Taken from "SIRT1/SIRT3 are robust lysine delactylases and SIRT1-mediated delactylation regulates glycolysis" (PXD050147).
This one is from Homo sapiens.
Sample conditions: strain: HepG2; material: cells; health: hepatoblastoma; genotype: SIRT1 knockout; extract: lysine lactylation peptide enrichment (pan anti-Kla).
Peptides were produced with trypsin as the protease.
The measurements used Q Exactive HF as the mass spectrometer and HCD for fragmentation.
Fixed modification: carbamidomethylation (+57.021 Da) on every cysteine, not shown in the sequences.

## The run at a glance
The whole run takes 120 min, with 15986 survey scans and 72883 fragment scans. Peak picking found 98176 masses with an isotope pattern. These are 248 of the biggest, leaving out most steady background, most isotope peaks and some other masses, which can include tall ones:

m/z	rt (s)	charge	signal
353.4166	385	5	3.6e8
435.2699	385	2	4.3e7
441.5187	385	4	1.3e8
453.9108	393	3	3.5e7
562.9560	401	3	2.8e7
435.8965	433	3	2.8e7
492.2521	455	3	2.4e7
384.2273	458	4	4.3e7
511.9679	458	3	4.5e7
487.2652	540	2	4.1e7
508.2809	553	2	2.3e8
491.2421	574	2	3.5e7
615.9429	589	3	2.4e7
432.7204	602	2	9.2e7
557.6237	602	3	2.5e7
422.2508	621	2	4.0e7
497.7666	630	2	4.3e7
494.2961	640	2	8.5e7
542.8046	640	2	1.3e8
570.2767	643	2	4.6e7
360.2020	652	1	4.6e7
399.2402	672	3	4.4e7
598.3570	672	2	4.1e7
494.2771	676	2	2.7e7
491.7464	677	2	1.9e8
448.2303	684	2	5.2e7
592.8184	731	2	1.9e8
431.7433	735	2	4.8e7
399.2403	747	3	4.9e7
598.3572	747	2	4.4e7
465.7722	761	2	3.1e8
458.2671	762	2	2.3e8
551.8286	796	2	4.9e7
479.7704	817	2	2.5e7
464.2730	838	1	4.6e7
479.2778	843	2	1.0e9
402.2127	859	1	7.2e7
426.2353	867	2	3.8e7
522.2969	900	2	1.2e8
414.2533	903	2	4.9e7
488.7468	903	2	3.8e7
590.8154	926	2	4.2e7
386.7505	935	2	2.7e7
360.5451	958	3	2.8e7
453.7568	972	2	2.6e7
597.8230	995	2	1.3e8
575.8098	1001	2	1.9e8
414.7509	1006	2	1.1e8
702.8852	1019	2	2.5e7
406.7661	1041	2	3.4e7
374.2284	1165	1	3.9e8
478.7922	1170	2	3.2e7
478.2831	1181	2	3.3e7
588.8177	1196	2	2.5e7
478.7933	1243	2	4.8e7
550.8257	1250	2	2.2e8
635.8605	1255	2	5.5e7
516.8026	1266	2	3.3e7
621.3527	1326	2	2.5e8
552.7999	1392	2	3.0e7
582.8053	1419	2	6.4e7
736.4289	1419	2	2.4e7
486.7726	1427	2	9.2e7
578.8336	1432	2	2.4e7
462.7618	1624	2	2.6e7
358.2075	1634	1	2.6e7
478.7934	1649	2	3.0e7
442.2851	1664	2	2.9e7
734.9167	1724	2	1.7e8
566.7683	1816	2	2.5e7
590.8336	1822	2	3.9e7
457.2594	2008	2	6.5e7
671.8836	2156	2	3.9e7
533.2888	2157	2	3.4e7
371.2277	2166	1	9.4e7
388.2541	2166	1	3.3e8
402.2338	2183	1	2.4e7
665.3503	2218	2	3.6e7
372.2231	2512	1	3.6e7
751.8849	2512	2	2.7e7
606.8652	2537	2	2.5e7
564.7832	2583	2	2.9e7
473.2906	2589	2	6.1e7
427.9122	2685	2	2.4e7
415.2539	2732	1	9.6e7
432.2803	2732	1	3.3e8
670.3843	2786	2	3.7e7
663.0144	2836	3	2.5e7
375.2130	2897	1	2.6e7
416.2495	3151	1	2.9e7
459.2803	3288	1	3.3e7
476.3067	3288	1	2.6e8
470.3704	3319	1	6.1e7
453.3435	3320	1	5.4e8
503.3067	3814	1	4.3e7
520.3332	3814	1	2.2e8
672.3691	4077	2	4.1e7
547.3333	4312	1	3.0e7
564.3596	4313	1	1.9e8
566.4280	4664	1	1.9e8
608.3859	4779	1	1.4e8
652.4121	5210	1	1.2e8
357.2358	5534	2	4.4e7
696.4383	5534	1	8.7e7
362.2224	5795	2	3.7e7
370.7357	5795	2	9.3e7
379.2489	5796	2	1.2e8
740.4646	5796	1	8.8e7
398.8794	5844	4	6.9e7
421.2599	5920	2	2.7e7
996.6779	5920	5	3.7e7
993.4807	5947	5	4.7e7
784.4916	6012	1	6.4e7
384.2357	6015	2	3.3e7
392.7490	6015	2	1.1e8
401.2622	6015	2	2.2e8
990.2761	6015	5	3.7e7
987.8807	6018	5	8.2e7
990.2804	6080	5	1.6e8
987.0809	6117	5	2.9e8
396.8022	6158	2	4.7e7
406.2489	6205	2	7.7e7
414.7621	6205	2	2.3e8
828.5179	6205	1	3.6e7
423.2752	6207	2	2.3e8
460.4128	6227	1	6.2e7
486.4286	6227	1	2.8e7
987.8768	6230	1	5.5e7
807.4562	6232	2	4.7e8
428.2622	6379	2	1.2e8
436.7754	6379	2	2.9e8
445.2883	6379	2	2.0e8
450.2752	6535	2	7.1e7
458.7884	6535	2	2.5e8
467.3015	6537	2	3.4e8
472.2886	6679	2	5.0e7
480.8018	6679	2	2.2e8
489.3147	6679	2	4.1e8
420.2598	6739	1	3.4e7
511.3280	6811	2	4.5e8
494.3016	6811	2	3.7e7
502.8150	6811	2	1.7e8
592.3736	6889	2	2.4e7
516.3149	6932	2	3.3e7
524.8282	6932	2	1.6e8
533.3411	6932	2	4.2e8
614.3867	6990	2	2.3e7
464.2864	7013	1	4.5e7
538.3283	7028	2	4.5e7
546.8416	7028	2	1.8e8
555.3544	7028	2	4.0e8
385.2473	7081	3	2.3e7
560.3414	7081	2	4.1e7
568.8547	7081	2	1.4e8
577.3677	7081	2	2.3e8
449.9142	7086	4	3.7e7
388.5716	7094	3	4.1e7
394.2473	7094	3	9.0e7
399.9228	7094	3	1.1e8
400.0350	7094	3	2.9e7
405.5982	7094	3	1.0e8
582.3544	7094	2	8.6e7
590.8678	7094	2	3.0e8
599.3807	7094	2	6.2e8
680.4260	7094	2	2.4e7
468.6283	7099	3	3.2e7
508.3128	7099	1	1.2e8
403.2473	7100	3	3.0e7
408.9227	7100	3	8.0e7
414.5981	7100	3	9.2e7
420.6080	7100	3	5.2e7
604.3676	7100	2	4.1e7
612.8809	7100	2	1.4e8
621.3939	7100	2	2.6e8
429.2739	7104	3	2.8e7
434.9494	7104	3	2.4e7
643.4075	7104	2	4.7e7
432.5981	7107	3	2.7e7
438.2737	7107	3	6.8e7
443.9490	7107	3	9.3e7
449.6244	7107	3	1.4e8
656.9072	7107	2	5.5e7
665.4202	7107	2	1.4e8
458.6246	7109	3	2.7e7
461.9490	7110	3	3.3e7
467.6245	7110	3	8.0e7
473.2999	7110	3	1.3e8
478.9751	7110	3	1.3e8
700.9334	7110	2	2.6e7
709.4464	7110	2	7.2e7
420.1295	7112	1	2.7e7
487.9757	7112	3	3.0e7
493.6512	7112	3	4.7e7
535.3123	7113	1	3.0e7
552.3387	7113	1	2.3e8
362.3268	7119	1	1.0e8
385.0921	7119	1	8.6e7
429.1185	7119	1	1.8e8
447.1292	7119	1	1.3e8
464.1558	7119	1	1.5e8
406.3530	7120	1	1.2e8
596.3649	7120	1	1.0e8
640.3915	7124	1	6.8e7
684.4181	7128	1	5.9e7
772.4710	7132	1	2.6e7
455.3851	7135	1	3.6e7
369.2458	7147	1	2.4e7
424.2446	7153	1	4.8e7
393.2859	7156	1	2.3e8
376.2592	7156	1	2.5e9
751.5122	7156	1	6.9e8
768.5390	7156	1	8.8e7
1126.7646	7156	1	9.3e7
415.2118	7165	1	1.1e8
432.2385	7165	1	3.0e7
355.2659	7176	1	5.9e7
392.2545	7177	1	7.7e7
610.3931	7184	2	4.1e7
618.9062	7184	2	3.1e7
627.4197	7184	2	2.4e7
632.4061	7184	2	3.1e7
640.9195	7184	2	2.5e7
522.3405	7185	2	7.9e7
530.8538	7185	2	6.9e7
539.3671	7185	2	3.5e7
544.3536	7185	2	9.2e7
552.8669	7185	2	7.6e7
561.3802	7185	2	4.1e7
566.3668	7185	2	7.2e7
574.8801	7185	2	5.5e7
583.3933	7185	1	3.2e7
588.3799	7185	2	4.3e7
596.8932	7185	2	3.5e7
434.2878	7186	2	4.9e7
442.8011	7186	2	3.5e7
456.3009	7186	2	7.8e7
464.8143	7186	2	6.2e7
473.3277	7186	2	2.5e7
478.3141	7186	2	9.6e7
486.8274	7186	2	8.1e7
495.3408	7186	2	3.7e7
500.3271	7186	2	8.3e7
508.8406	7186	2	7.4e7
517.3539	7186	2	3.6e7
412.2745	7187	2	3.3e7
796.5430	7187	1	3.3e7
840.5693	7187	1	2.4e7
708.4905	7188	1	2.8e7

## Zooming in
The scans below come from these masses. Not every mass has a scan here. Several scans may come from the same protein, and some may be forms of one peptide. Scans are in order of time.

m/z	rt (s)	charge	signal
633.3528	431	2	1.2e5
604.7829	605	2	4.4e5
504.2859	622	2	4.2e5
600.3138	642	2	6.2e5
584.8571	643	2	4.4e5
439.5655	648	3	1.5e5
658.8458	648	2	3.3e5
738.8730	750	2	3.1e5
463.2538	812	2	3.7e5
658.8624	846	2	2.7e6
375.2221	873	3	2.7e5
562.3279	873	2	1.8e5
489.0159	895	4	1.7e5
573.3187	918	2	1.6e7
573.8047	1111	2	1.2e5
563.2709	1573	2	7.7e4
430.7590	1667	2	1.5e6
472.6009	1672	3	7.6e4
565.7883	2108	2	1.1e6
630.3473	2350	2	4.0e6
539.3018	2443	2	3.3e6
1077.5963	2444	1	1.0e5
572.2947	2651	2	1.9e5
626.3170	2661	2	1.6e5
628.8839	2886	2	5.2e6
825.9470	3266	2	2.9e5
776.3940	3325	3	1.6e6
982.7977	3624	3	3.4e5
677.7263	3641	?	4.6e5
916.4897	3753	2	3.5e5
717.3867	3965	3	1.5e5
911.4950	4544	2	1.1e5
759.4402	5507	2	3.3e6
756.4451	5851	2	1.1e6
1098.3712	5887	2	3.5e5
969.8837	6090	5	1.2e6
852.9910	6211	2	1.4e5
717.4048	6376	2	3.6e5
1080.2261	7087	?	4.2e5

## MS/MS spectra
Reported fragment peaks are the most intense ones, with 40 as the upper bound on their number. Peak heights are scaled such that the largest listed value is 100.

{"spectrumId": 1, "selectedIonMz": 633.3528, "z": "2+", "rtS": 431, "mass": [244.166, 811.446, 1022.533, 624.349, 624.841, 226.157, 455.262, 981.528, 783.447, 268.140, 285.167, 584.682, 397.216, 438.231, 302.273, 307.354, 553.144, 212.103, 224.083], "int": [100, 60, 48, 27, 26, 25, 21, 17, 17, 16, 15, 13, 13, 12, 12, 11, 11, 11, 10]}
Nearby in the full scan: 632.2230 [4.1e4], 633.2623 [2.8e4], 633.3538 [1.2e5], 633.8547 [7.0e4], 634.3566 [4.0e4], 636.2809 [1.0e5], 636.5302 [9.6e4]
Assignments:
244.17 y2
455.26 y4
981.53 y8
285.17 b2
811.45 b6
1022.53 b8
226.16 y2-H2O
438.23 y4-NH3
268.14 b2-NH3
397.22 b6-H2O++
783.45 a6
624.35 precursor-H2O++
624.84 precursor-NH3++
212.10 int(PN)
Call: QRPK(+72.02)TQPNPK (confidence 0.40)
From: Zinc finger protein 512 (ZNF512, Q96ME7), if the peptide is right

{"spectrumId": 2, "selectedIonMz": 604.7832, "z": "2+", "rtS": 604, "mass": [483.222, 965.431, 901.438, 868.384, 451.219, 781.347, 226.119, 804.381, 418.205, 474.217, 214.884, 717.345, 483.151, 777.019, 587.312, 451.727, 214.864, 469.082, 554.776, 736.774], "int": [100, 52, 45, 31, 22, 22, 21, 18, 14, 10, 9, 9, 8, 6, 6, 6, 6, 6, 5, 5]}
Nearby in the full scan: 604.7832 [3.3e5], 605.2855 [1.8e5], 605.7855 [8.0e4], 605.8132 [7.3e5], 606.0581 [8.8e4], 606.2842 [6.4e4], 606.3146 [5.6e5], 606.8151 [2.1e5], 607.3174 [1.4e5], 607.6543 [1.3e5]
Assignments:
781.35 y6
868.38 y7
965.43 y8
483.22 y8++
804.38 y7-CH4SO
901.44 y8-CH4SO
451.22 y8-CH4SO++
474.22 y8-H2O++
226.12 b3-H2O
Call: GSVPSGSK(+72.02)M(+15.99)DR (confidence 0.35)
From: RNA exonuclease 4 (REXO4, Q9GZR2), if the peptide is right

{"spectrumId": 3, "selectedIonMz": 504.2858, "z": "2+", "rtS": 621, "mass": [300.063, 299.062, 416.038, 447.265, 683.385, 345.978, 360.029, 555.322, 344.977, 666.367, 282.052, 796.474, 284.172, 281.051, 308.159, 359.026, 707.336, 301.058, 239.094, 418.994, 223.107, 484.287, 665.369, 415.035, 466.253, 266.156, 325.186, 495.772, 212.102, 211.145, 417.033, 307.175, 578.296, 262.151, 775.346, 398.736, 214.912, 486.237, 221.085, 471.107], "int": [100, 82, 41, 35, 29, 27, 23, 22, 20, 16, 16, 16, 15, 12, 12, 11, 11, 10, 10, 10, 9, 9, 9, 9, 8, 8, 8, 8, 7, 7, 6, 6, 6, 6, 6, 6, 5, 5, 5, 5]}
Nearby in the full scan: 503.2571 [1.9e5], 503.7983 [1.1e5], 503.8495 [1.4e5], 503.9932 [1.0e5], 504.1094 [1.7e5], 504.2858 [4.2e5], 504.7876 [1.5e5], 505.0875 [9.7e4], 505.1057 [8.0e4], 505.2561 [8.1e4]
Assignments:
284.17 y2
484.29 y3
555.32 y4
683.39 y5
796.47 y6
398.74 y6++
447.27 y7++
212.10 b2
325.19 b3
307.18 b3-H2O
308.16 b3-NH3
495.77 precursor-NH3++
Call: NPLQAK(+72.02)HK (confidence 0.90)
From: Zinc finger protein 40 (HIVEP1, P15822)

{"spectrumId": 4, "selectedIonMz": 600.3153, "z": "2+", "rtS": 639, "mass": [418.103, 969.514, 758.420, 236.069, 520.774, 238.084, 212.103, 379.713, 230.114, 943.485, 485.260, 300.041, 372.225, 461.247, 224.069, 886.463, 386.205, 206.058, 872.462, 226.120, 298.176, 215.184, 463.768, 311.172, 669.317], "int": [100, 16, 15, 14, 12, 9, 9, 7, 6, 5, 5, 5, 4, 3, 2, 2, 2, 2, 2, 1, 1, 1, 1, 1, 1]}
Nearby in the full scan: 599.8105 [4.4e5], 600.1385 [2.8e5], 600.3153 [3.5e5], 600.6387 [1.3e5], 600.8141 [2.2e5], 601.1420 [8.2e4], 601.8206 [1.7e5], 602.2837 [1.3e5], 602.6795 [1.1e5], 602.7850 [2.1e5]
Assignments:
461.25 y4
758.42 y6
379.71 y6++
872.46 y7
969.51 y8
485.26 y8++
230.11 b2
212.10 b2-H2O
Call: TQPNPK(+72.02)SQAR as its M+1 isotope (confidence 0.40)
From: Zinc finger protein 512 (ZNF512, Q96ME7), if the peptide is right

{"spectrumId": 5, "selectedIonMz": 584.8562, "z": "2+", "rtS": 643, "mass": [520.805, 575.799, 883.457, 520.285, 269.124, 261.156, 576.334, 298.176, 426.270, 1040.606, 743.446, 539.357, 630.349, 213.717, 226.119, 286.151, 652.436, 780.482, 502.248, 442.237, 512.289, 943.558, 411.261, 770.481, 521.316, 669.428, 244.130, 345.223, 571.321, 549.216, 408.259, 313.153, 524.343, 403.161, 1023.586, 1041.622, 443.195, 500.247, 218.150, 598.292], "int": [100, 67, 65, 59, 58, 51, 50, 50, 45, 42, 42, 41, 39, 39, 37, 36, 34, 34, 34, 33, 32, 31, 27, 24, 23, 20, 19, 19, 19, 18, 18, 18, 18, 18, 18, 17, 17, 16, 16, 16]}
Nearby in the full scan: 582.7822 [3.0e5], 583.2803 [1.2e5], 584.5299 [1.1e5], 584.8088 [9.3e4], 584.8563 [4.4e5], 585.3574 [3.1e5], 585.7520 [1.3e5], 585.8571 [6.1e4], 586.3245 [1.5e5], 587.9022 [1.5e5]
Assignments:
261.16 y2
630.35 y5
743.45 y6
943.56 y7
1040.61 y8
520.81 y8++
426.27 b3
539.36 b4
652.44 b5
244.13 y2-NH3
500.25 y4-NH3
1023.59 y8-NH3
512.29 y8-NH3++
408.26 b3-H2O
576.33 precursor-NH3++
298.18 int(PK(+72.02))
411.26 int(PK(+72.02)I)
524.34 int(PK(+72.02)II)
Call: KPK(+72.02)IIQQNK (confidence 0.90)
From: RNA exonuclease 4 (REXO4, Q9GZR2)

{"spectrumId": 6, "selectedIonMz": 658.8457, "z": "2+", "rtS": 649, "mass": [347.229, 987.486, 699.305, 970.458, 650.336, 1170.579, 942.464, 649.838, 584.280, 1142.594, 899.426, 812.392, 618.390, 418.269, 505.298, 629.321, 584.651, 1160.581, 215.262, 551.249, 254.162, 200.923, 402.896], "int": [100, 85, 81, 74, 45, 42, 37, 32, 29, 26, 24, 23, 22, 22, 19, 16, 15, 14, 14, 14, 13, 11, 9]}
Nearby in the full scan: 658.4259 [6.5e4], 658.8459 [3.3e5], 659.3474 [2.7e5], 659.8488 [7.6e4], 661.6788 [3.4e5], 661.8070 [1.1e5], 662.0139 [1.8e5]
Assignments:
347.23 y2
418.27 y3
505.30 y4
618.39 y5
1160.58 y11
254.16 b2
584.28 b6
699.31 b7
812.39 b8
899.43 b9
970.46 b10
1170.58 b11
942.46 a10
649.84 precursor-H2O++
650.34 precursor-NH3++
Call: RPASGDDLSAK(+72.02)K (confidence 0.90)
From: DCN1-like protein 4 (DCUN1D4, Q92564)

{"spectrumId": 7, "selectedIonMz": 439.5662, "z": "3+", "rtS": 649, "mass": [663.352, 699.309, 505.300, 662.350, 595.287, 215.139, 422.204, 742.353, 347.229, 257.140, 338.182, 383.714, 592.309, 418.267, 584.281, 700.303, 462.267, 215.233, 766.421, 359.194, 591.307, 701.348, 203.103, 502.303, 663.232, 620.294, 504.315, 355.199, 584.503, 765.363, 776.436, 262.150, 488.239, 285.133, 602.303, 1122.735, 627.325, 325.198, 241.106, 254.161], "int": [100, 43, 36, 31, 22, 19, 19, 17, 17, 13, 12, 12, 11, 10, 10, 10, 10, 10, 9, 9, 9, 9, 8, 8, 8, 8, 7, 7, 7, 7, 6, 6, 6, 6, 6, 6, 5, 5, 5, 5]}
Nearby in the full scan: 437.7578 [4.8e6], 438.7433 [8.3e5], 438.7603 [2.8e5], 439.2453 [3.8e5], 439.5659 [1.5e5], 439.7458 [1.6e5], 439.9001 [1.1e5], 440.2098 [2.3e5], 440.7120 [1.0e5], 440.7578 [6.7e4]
Same neutral mass as scan 6, at another charge and at about the same time. Shared peaks include that scan's b2, b6, b7, y2, y3 and y4.
Assignments:
347.23 y2
418.27 y3
505.30 y4
254.16 b2
325.20 b3
584.28 b6
699.31 b7
488.24 y9-NH3++
359.19 int(SAK(+72.02))
Call: RPASGDDLSAK(+72.02)K (confidence 0.85); RPASGDDLSAKK(+72.02) (confidence 0.05)
From: DCN1-like protein 4 (DCUN1D4, Q92564)

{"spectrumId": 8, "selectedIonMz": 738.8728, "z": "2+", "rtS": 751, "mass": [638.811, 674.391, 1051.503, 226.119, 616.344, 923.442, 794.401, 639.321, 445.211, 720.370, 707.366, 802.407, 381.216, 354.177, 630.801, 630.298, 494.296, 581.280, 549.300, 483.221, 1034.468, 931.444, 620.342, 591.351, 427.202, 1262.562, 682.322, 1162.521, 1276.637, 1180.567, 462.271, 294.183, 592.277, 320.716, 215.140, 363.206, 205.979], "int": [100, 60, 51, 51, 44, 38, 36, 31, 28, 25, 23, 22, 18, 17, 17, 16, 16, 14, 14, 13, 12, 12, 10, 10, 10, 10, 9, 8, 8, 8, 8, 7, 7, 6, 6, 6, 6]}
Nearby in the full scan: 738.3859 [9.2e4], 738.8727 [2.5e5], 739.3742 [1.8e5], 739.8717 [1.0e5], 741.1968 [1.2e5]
Assignments:
462.27 y3
549.30 y4
620.34 y5
707.37 y6
794.40 y7
923.44 y8
1051.50 y9
1276.64 y11
638.81 y11++
682.32 y12++
1034.47 y9-NH3
1162.52 y10-NH3
581.28 y10-H2O++
630.30 y11-NH3++
226.12 int(PQ)
354.18 int(PQQ)
483.22 int(PQQE)
630.80 y11-NH3++ isotope
Call: LSPQQESSASSK(+72.02)R (confidence 0.90)
From: Zinc finger protein 40 (HIVEP1, P15822)

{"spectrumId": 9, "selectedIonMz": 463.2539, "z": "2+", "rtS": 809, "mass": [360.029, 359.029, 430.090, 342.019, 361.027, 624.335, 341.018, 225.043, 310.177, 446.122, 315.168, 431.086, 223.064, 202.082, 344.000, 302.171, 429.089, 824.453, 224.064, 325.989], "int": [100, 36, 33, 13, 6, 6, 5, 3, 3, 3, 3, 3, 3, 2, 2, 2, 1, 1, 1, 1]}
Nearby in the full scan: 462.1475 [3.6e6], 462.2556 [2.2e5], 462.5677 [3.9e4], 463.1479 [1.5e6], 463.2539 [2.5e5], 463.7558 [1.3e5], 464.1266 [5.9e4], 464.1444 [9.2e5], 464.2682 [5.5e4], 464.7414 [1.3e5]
Assignments:
310.18 y2
624.34 y5
824.45 y6
302.17 b2
Call: TK(+72.02)SNLYK (confidence 0.40)
From: Zinc finger protein 40 (HIVEP1, P15822) (or a close relative), if the peptide is right

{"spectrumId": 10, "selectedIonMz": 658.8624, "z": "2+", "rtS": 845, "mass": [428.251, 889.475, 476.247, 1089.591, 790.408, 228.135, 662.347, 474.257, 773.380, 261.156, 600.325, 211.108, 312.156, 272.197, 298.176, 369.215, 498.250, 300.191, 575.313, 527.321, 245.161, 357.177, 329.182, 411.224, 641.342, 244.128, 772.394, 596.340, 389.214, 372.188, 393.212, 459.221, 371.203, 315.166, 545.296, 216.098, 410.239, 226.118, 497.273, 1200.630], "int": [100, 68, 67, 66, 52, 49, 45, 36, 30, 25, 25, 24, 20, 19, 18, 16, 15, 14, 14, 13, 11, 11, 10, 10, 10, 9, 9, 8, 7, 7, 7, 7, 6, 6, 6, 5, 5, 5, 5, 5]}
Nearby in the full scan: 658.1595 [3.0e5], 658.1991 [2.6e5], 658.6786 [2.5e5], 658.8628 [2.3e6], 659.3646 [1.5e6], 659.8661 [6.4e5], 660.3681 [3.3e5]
Assignments:
261.16 y2
389.21 y3
476.25 y4
575.31 y5
662.35 y6
790.41 y7
889.48 y8
1089.59 y9
545.30 y9++
228.14 b2
428.25 b3
527.32 b4
244.13 y2-NH3
371.20 y3-H2O
372.19 y3-NH3
459.22 y4-NH3
772.39 y7-H2O
773.38 y7-NH3
1200.63 y10-NH3
600.33 y10-H2O++
211.11 b2-NH3
410.24 b3-H2O
411.22 b3-NH3
216.10 int(QS)
272.20 int(K(+72.02)V-CO)
300.19 int(K(+72.02)V)
315.17 int(VQS)
329.18 int(QK(+72.02))
Call: VQK(+72.02)VQSVSQNK (confidence 0.90)
From: U3 small nucleolar RNA-associated protein NOL7 (NOL7, Q9UMY1)

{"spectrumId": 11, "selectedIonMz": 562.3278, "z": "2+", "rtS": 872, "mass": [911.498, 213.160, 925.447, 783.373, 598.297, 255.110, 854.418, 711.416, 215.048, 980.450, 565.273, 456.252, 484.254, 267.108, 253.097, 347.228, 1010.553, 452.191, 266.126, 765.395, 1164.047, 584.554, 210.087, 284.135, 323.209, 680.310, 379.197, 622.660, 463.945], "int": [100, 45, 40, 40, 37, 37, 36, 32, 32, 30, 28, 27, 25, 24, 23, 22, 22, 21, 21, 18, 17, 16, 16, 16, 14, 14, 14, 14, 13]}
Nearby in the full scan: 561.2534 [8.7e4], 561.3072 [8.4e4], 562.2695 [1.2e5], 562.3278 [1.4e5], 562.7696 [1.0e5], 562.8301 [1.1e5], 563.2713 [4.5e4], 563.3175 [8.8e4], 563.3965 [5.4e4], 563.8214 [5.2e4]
Assignments:
347.23 y2
711.42 y5
911.50 y7
456.25 y7++
1010.55 y8
213.16 b2
452.19 int(AENH)
Call: IVAENHLK(+72.02)K (confidence 0.85)
From: Zinc finger protein 40 (HIVEP1, P15822)

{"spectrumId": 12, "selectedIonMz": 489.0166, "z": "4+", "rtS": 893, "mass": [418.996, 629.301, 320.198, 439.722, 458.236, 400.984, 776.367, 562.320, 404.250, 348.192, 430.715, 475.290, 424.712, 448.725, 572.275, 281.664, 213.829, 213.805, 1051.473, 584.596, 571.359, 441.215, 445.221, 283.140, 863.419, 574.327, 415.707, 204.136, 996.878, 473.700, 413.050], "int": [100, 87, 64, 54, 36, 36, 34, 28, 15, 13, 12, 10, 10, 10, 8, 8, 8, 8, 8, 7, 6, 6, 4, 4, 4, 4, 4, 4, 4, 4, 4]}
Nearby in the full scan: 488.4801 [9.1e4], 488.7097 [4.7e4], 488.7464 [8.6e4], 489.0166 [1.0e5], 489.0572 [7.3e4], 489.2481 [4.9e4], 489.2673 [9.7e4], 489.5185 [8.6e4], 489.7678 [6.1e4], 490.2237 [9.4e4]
Assignments:
204.14 y2
404.25 y3
475.29 y4
562.32 y5
281.66 y5++
Call: IKPAATSHVEGSGGVSAK(+72.02)GK (confidence 0.40)
From: Zinc finger protein 512 (ZNF512, Q96ME7), if the peptide is right

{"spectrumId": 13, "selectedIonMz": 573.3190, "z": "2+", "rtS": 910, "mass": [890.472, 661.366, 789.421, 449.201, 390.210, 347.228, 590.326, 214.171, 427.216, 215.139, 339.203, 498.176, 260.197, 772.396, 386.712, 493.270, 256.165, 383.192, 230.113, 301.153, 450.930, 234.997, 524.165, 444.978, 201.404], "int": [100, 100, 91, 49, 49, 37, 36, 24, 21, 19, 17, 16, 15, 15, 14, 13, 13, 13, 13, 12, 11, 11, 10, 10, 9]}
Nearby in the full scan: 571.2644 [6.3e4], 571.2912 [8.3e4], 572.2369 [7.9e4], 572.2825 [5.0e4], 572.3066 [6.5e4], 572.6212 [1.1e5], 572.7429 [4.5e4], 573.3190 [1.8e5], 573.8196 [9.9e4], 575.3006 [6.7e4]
Assignments:
390.21 y3
590.33 y4
661.37 y5
789.42 y6
890.47 y7
256.17 b3
772.40 y6-NH3
493.27 y8-H2O++
339.20 b4-H2O
215.14 int(LT)
230.11 int(TQ)
301.15 int(TQA)
Call: AALTQAK(+72.02)SQR (confidence 0.90)
From: Splicing factor 45 (RBM17, Q96I25)

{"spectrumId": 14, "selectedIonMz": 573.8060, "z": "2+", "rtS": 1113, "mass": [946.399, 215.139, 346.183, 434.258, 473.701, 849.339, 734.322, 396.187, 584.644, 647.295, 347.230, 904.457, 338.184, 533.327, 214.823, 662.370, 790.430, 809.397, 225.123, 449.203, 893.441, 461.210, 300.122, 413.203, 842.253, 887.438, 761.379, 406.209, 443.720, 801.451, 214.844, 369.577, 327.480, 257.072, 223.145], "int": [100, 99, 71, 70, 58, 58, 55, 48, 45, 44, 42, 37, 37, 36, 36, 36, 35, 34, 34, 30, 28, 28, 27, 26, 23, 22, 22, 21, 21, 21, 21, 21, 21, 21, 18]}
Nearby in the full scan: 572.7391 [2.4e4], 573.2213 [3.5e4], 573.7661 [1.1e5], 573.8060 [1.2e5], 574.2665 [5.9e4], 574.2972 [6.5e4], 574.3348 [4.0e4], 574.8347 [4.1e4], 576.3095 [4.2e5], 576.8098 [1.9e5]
Assignments:
347.23 y2
434.26 y3
533.33 y4
662.37 y5
790.43 y7
904.46 y8
887.44 y8-NH3
225.12 b2-H2O
396.19 b4-H2O
215.14 a2
Call: ELNGAEVSK(+72.02)K (confidence 0.85)
From: Zinc finger protein 40 (HIVEP1, P15822)

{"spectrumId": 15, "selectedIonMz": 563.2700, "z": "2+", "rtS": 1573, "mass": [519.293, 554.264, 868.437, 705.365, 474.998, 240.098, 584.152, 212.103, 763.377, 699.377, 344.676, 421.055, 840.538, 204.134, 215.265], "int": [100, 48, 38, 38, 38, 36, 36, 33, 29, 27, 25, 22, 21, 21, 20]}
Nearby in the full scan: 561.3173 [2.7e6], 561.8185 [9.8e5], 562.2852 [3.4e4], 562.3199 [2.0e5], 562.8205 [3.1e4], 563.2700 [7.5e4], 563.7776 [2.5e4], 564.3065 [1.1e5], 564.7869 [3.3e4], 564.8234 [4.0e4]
Assignments:
519.29 y4
705.37 y5
868.44 y6
344.68 y5-NH3++
240.10 b2-H2O
554.26 precursor-H2O++
Call: QEYWGSK(+72.02)R (confidence 0.40)
From: Zinc finger homeobox protein 3 (ZFHX3, Q15911), if the peptide is right

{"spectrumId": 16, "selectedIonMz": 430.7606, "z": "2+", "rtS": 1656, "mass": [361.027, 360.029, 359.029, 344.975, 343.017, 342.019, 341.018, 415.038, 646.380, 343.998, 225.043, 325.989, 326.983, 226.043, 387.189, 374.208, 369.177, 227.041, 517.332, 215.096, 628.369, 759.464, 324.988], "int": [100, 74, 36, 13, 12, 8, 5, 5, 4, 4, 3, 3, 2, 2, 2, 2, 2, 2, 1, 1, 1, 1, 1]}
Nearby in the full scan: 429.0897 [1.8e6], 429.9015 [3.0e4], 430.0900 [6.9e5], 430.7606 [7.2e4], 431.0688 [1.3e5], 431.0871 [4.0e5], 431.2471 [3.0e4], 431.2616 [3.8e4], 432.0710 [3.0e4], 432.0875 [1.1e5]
Assignments:
517.33 y4
646.38 y5
759.46 y6
628.37 y5-H2O
Call: TIEGLK(+72.02)K (confidence 0.30); TIEGLKK(+72.02) (confidence 0.10)
From: Zinc finger protein 512 (ZNF512, Q96ME7), if the peptide is right

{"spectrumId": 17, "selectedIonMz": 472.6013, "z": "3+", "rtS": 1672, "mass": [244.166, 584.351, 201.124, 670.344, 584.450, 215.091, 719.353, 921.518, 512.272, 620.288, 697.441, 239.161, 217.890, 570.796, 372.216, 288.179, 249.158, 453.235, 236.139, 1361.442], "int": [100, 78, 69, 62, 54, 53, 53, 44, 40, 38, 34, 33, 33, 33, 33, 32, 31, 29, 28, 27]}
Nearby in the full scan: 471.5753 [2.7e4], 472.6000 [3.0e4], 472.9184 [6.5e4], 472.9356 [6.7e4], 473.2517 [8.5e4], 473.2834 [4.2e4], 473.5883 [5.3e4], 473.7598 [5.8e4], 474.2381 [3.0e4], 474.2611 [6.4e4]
Assignments:
620.29 y6
719.35 y7
236.14 b4++
584.35 b5
697.44 b6
Call: RGGK(+72.02)IIVGDATEK (confidence 0.40)
From: Splicing factor 45 (RBM17, Q96I25), if the peptide is right

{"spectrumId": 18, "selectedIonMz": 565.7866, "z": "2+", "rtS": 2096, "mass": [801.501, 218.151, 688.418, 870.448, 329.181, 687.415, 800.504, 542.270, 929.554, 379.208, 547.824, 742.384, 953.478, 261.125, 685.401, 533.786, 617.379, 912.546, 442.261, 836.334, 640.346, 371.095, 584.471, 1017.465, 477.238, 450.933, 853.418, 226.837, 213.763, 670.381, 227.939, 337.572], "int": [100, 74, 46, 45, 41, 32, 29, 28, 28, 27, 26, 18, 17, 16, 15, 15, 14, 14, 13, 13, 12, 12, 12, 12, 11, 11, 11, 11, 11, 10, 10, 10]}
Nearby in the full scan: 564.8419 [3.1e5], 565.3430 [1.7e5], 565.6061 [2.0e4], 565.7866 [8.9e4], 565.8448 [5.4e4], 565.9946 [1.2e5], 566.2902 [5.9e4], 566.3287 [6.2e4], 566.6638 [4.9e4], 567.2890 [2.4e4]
Assignments:
379.21 y3
542.27 y4
742.38 y5
870.45 y6
1017.47 y7
261.13 b2
853.42 y6-NH3
953.48 y7-CH4SO
533.79 precursor-CH4SO++
Call: IM(+15.99)QK(+72.02)YGFR (confidence 0.90)
From: Splicing factor 45 (RBM17, Q96I25)

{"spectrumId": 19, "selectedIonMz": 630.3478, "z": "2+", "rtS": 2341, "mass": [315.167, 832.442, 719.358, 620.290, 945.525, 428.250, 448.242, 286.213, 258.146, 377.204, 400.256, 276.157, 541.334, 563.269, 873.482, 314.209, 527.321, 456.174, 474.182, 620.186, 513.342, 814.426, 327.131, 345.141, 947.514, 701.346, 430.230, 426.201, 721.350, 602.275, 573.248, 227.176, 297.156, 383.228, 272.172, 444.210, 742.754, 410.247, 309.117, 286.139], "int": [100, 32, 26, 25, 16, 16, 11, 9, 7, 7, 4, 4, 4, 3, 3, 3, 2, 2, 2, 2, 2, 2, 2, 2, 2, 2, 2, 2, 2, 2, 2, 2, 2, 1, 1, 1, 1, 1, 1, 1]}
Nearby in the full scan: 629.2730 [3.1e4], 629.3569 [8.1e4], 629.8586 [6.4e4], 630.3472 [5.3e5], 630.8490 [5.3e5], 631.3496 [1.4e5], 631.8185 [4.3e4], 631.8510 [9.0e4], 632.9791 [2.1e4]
Assignments:
276.16 y2
377.20 y3
448.24 y4
563.27 y5
620.29 y6
719.36 y7
832.44 y8
945.53 y9
315.17 b3
428.25 b4
541.33 b5
258.15 y2-H2O
430.23 y4-H2O
602.28 y6-H2O
701.35 y7-H2O
814.43 y8-H2O
297.16 b3-H2O
400.26 a4
513.34 a5
227.18 int(II)
286.21 int(K(+72.02)I-CO)
314.21 int(K(+72.02)I)
345.14 int(GDAT)
Call: GGK(+72.02)IIVGDATEK (confidence 0.90)
From: Splicing factor 45 (RBM17, Q96I25)

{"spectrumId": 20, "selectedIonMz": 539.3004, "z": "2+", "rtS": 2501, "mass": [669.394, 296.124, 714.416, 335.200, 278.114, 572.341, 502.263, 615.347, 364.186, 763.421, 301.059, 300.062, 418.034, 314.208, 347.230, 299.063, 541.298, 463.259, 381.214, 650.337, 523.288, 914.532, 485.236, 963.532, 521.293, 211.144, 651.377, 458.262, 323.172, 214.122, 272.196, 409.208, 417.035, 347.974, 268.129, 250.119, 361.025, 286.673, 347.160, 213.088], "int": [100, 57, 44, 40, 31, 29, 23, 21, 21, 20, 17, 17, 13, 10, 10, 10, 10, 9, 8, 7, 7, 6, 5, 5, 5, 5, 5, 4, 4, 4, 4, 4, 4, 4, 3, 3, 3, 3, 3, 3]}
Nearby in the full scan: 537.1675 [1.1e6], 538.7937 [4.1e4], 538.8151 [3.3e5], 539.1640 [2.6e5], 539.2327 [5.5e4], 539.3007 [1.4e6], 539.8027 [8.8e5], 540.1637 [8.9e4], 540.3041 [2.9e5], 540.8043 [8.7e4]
Assignments:
502.26 y4
615.35 y5
714.42 y6
914.53 y7
364.19 b2
463.26 b3
485.24 y4-NH3
347.16 b2-NH3
Call: YK(+72.02)VLPTER (confidence 0.90)
From: PHD finger protein 10 (PHF10, Q8WUB8)

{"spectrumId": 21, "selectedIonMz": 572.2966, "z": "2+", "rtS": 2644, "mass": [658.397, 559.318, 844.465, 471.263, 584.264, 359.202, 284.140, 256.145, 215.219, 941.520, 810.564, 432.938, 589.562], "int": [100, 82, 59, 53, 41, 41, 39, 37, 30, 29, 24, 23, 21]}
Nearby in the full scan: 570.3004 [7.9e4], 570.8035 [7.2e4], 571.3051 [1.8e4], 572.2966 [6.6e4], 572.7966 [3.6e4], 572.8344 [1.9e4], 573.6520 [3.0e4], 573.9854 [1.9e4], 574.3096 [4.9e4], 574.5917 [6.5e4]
Assignments:
359.20 y3
559.32 y4
844.47 y6
941.52 y7
471.26 y7++
256.15 int(PW-CO)
284.14 int(PW)
Call: DSPWVK(+72.02)PSR (confidence 0.90)
From: Histone-lysine N-methyltransferase EHMT2 (EHMT2, Q96KQ7)

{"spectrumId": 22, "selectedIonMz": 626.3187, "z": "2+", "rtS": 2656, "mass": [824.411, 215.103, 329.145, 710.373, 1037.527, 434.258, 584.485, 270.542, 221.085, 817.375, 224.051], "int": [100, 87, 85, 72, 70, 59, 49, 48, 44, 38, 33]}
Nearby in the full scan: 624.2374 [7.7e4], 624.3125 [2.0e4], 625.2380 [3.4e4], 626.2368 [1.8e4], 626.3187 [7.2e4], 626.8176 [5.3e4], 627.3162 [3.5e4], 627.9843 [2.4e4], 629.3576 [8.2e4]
Assignments:
434.26 y3
710.37 y5
824.41 y6
1037.53 y8
215.10 b2
329.15 b3
Call: DVNVNFEK(+72.02)SK (confidence 0.70)
From: Prostaglandin E synthase 3 (PTGES3, Q15185), if the peptide is right

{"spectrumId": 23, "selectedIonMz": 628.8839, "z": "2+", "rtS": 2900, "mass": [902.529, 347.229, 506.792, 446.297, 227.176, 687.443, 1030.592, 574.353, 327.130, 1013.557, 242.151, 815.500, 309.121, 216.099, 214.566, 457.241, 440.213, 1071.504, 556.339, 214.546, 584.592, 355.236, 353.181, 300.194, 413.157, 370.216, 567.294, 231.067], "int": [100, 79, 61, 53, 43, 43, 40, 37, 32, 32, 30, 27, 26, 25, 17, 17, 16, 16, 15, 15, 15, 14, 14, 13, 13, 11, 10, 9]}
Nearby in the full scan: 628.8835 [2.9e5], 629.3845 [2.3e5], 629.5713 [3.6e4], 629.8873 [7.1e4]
Assignments:
347.23 y2
446.30 y3
574.35 y4
687.44 y5
815.50 y6
902.53 y7
1030.59 y8
227.18 b2
355.24 b3
1013.56 y8-NH3
506.79 y8-H2O++
216.10 int(QS)
242.15 int(LQ)
300.19 int(VK(+72.02))
457.24 int(LQSQ)
Call: LLQSQLQVK(+72.02)K (confidence 0.85)
From: Splicing factor 45 (RBM17, Q96I25)

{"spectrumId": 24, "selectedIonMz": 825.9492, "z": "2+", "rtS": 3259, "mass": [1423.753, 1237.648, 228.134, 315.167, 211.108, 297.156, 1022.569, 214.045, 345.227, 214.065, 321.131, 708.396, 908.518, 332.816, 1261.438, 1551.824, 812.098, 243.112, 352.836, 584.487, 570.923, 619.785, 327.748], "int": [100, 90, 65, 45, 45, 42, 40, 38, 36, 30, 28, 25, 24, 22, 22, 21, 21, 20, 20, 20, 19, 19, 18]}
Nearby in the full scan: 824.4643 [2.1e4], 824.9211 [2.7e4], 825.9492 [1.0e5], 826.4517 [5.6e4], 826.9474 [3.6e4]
Assignments:
345.23 y3
708.40 y6
908.52 y7
1022.57 y8
1237.65 y10
1423.75 y12
1551.82 y13
228.13 b2
315.17 b3
211.11 b2-NH3
297.16 b3-H2O
Call: VQSVSQNK(+72.02)SYLAVR (confidence 0.90)
From: U3 small nucleolar RNA-associated protein NOL7 (NOL7, Q9UMY1)

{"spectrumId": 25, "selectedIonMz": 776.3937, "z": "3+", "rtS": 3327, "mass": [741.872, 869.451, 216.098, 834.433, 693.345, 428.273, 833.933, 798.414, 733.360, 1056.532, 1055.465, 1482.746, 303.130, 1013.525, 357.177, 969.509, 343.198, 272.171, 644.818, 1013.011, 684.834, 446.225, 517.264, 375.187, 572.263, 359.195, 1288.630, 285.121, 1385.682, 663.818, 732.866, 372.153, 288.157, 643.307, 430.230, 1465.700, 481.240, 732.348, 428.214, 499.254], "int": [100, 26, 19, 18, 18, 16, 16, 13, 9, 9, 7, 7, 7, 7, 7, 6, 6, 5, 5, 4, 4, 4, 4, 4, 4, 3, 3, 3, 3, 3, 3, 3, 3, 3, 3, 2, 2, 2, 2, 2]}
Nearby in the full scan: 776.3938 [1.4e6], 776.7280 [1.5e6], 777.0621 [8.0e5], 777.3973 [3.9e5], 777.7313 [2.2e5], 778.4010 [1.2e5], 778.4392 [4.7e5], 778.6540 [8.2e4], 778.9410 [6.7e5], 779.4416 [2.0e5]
Assignments:
272.17 y2
428.27 y3
1288.63 y10
644.82 y10++
1385.68 y11
693.35 y11++
1482.75 y12
741.87 y12++
798.41 y13++
833.93 y14++
869.45 y15++
969.51 y16++
1056.53 y18++
216.10 b2
303.13 b3
732.35 b7
684.83 y11-NH3++
1465.70 y12-NH3
732.87 y12-H2O++
733.36 y12-NH3++
285.12 b3-H2O
372.15 b4-H2O
572.26 b5-H2O
643.31 b6-H2O
288.16 int(SK(+72.02))
343.20 int(K(+72.02)AA)
357.18 int(SSK(+72.02)-H2O)
359.20 int(SK(+72.02)A)
375.19 int(SSK(+72.02))
430.23 int(SK(+72.02)AA)
446.23 int(SSK(+72.02)A)
834.43 y14++ isotope
Call: SQSSK(+72.02)AAIPPPVYEEQDRPR (confidence 0.90)
From: Splicing factor 45 (RBM17, Q96I25)

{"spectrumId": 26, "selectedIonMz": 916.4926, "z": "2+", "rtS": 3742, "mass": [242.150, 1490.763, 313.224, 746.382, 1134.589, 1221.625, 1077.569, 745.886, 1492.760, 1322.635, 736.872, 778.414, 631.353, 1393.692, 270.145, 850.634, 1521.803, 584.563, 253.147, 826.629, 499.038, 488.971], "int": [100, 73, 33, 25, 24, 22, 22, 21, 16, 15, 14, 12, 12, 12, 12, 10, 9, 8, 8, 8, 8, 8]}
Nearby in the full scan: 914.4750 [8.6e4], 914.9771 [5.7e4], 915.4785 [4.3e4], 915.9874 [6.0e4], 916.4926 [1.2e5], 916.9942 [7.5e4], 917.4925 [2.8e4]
Assignments:
631.35 y4
778.41 y5
1077.57 y8
1134.59 y9
1221.63 y10
1490.76 y13
745.89 y13++
242.15 b3
736.87 y13-H2O++
270.15 int(PAT)
746.38 y13++ isotope
Call: LGAVPATSGPTTFK(+72.02)QQR as its M+1 isotope (confidence 0.90)
From: Zinc finger protein 512 (ZNF512, Q96ME7)

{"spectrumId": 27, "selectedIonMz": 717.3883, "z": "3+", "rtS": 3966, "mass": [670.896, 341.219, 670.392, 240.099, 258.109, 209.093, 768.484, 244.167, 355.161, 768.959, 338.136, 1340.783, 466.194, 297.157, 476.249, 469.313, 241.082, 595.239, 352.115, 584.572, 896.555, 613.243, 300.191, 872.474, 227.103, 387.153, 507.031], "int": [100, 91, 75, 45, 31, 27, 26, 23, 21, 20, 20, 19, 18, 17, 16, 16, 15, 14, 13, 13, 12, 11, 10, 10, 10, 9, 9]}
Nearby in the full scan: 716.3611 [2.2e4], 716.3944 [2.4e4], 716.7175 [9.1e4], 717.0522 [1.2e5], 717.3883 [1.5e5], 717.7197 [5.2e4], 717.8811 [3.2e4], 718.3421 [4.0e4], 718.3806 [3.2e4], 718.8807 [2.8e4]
Assignments:
244.17 y2
341.22 y3
469.31 y4
768.48 y6
896.56 y7
670.39 y11++
227.10 b2
613.24 b5
209.09 b2-H2O
338.14 b3-H2O
466.19 b4-H2O
595.24 b5-H2O
240.10 int(EQ-H2O)
258.11 int(EQ)
297.16 int(PAQ)
300.19 int(K(+72.02)V)
355.16 int(PEQ)
387.15 int(EQE)
476.25 int(FQK(+72.02))
670.90 y11++ isotope
Call: EPEQEPVPAQFQK(+72.02)VKPPK as its M+2 isotope (confidence 0.40)
From: Zinc finger protein 512 (ZNF512, Q96ME7), if the peptide is right

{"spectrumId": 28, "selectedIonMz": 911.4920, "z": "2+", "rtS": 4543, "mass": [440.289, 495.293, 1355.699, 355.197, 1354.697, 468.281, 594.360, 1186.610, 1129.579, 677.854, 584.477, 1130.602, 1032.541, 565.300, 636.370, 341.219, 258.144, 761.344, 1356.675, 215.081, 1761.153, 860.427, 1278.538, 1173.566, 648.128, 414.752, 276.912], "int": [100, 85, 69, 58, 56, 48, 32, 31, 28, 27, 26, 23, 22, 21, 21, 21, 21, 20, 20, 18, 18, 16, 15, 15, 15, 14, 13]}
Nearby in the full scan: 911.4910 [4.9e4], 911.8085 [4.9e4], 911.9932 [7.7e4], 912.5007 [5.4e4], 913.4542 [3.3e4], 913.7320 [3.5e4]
Assignments:
341.22 y3
495.29 y5
594.36 y6
1032.54 y10
1129.58 y11
565.30 y11++
1186.61 y12
1354.70 y14
677.85 y14++
258.14 b2
355.20 b3
468.28 b4
636.37 b6
440.29 a4
1355.70 y14 isotope
Call: K(+72.02)GPLPAGPPPEDVPGPPK (confidence 0.90)
From: F-box/LRR-repeat protein 19 (FBXL19, Q6PCT2)

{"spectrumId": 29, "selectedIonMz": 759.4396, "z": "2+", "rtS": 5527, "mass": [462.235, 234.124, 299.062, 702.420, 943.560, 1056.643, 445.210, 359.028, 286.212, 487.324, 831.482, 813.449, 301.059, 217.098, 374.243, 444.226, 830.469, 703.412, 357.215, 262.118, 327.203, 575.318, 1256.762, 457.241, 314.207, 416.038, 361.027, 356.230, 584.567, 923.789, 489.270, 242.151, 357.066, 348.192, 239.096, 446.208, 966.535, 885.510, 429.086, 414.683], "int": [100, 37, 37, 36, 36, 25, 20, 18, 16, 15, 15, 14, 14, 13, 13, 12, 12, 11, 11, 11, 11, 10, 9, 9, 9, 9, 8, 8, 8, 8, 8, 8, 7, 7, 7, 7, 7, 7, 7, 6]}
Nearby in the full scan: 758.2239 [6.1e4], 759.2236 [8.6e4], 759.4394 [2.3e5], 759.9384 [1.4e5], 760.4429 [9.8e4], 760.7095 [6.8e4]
Assignments:
374.24 y3
487.32 y4
702.42 y6
830.47 y7
943.56 y8
1056.64 y9
1256.76 y10
262.12 b2
462.24 b3
575.32 b4
356.23 y3-H2O
357.22 y3-NH3
813.45 y7-NH3
444.23 b3-H2O
445.21 b3-NH3
234.12 a2
242.15 int(LQ)
286.21 int(K(+72.02)L-CO)
314.21 int(K(+72.02)L)
348.19 int(FK(+72.02))
457.24 int(LQSQ)
Call: NFK(+72.02)LLQSQLQVK (confidence 0.90)
From: Splicing factor 45 (RBM17, Q96I25)

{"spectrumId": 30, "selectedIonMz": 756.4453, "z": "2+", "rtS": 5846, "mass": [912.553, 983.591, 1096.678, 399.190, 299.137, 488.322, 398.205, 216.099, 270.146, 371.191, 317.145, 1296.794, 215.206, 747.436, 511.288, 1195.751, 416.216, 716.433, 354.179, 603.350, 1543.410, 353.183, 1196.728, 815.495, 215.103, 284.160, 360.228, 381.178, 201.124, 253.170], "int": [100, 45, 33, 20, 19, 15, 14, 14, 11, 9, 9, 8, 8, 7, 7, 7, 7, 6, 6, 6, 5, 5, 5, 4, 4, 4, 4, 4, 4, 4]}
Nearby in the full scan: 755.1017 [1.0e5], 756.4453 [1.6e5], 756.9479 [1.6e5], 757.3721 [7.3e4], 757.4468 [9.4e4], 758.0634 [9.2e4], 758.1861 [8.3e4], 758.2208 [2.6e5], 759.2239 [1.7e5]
Assignments:
488.32 y3
603.35 y4
716.43 y5
815.50 y6
912.55 y7
983.59 y8
1096.68 y9
1195.75 y10
1296.79 y11
216.10 b2
317.15 b3
416.22 b4
299.14 b3-H2O
398.21 b4-H2O
399.19 b4-NH3
511.29 b5-H2O
747.44 precursor-H2O++
201.12 int(TV)
Call: QSTVLAPVIDLK(+72.02)R (confidence 0.90)
From: Splicing factor 45 (RBM17, Q96I25)

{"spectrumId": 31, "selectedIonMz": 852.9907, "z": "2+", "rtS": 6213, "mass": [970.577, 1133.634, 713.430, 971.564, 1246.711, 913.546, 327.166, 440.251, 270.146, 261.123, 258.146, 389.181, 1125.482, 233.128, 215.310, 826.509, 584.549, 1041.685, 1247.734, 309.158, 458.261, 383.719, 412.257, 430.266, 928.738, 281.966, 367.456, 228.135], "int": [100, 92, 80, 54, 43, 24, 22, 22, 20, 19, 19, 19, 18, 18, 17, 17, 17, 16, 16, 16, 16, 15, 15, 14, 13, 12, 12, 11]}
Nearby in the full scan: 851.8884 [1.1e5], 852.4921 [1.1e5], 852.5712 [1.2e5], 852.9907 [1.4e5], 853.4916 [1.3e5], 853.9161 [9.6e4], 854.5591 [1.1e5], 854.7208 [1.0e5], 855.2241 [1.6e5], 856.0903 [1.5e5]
Assignments:
713.43 y6
826.51 y7
913.55 y8
970.58 y9
1133.63 y10
1246.71 y11
258.15 b3
458.26 b5
327.17 b4-H2O
440.25 b5-H2O
430.27 a5
Call: GLSSLLYGSIPK(+72.02)AAVR as its M+1 isotope (confidence 0.40)
From: Tricarboxylate transport protein, mitochondrial (SLC25A1, P53007), if the peptide is right

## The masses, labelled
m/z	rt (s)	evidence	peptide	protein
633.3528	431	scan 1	QRPK(+72.02)TQPNPK (only a guess)	ZNF512, if the peptide is right
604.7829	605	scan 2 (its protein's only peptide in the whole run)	GSVPSGSK(+72.02)M(+15.99)DR (only a guess)	REXO4, if the peptide is right (rests on one peptide)
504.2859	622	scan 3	NPLQAK(+72.02)HK	HIVEP1
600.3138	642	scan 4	TQPNPK(+72.02)SQAR as its M+1 isotope (only a guess)	ZNF512, if the peptide is right
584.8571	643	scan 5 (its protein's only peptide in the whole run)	KPK(+72.02)IIQQNK	REXO4 (rests on one peptide)
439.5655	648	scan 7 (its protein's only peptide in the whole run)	RPASGDDLSAK(+72.02)K (site uncertain)	DCUN1D4 (rests on one peptide)
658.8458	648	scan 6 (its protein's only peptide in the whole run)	RPASGDDLSAK(+72.02)K	DCUN1D4 (rests on one peptide)
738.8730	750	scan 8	LSPQQESSASSK(+72.02)R	HIVEP1
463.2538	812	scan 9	TK(+72.02)SNLYK (only a guess)	HIVEP1 (or a close relative), if the peptide is right
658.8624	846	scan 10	VQK(+72.02)VQSVSQNK	NOL7
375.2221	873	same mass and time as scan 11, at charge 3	IVAENHLK(+72.02)K	HIVEP1
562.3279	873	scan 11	IVAENHLK(+72.02)K	HIVEP1
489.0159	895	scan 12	IKPAATSHVEGSGGVSAK(+72.02)GK (only a guess)	ZNF512, if the peptide is right
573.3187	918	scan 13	AALTQAK(+72.02)SQR	RBM17
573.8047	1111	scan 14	ELNGAEVSK(+72.02)K	HIVEP1
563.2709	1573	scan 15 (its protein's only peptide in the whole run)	QEYWGSK(+72.02)R (only a guess)	ZFHX3, if the peptide is right (rests on one peptide)
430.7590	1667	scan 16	TIEGLK(+72.02)K (only a guess)	ZNF512, if the peptide is right
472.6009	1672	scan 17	RGGK(+72.02)IIVGDATEK (only a guess)	RBM17, if the peptide is right
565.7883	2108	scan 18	IM(+15.99)QK(+72.02)YGFR	RBM17
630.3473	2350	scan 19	GGK(+72.02)IIVGDATEK	RBM17
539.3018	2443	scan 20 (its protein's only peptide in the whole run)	YK(+72.02)VLPTER	PHF10 (rests on one peptide)
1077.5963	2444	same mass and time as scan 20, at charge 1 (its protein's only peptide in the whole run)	YK(+72.02)VLPTER	PHF10 (rests on one peptide)
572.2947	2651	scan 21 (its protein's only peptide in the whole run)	DSPWVK(+72.02)PSR	EHMT2 (rests on one peptide)
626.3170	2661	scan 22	DVNVNFEK(+72.02)SK (uncertain)	PTGES3, if the peptide is right
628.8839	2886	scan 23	LLQSQLQVK(+72.02)K	RBM17
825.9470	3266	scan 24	VQSVSQNK(+72.02)SYLAVR	NOL7
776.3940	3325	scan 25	SQSSK(+72.02)AAIPPPVYEEQDRPR	RBM17
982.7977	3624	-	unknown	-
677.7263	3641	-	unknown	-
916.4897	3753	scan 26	LGAVPATSGPTTFK(+72.02)QQR as its M+1 isotope	ZNF512
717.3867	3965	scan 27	EPEQEPVPAQFQK(+72.02)VKPPK as its M+2 isotope (only a guess)	ZNF512, if the peptide is right
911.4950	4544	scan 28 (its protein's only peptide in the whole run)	K(+72.02)GPLPAGPPPEDVPGPPK	FBXL19 (rests on one peptide)
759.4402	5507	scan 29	NFK(+72.02)LLQSQLQVK	RBM17
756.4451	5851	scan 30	QSTVLAPVIDLK(+72.02)R	RBM17
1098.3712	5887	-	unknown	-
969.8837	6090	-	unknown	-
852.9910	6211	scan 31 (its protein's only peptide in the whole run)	GLSSLLYGSIPK(+72.02)AAVR as its M+1 isotope (only a guess)	SLC25A1, if the peptide is right (rests on one peptide)
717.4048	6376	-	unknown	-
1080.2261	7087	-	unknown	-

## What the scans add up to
- Scans 3, 8, 11 and 14: 4 peptides of Zinc finger protein 40 (HIVEP1, P15822). These scans cover residues 22-31, 53-61, 69-76 and 1734-1746 of its 2718 residues. Scan 9 may belong here too.
- Scans 10 and 24: 2 peptides of U3 small nucleolar RNA-associated protein NOL7 (NOL7, Q9UMY1). These scans cover residues 160-176 of its 257 residues.
- Scans 13, 18, 19, 23, 25, 29 and 30: 7 peptides of Splicing factor 45 (RBM17, Q96I25). These scans cover residues 22-44, 47-59, 202-221, 242-249 and 274-285 of its 401 residues. Scan 17 may belong here too.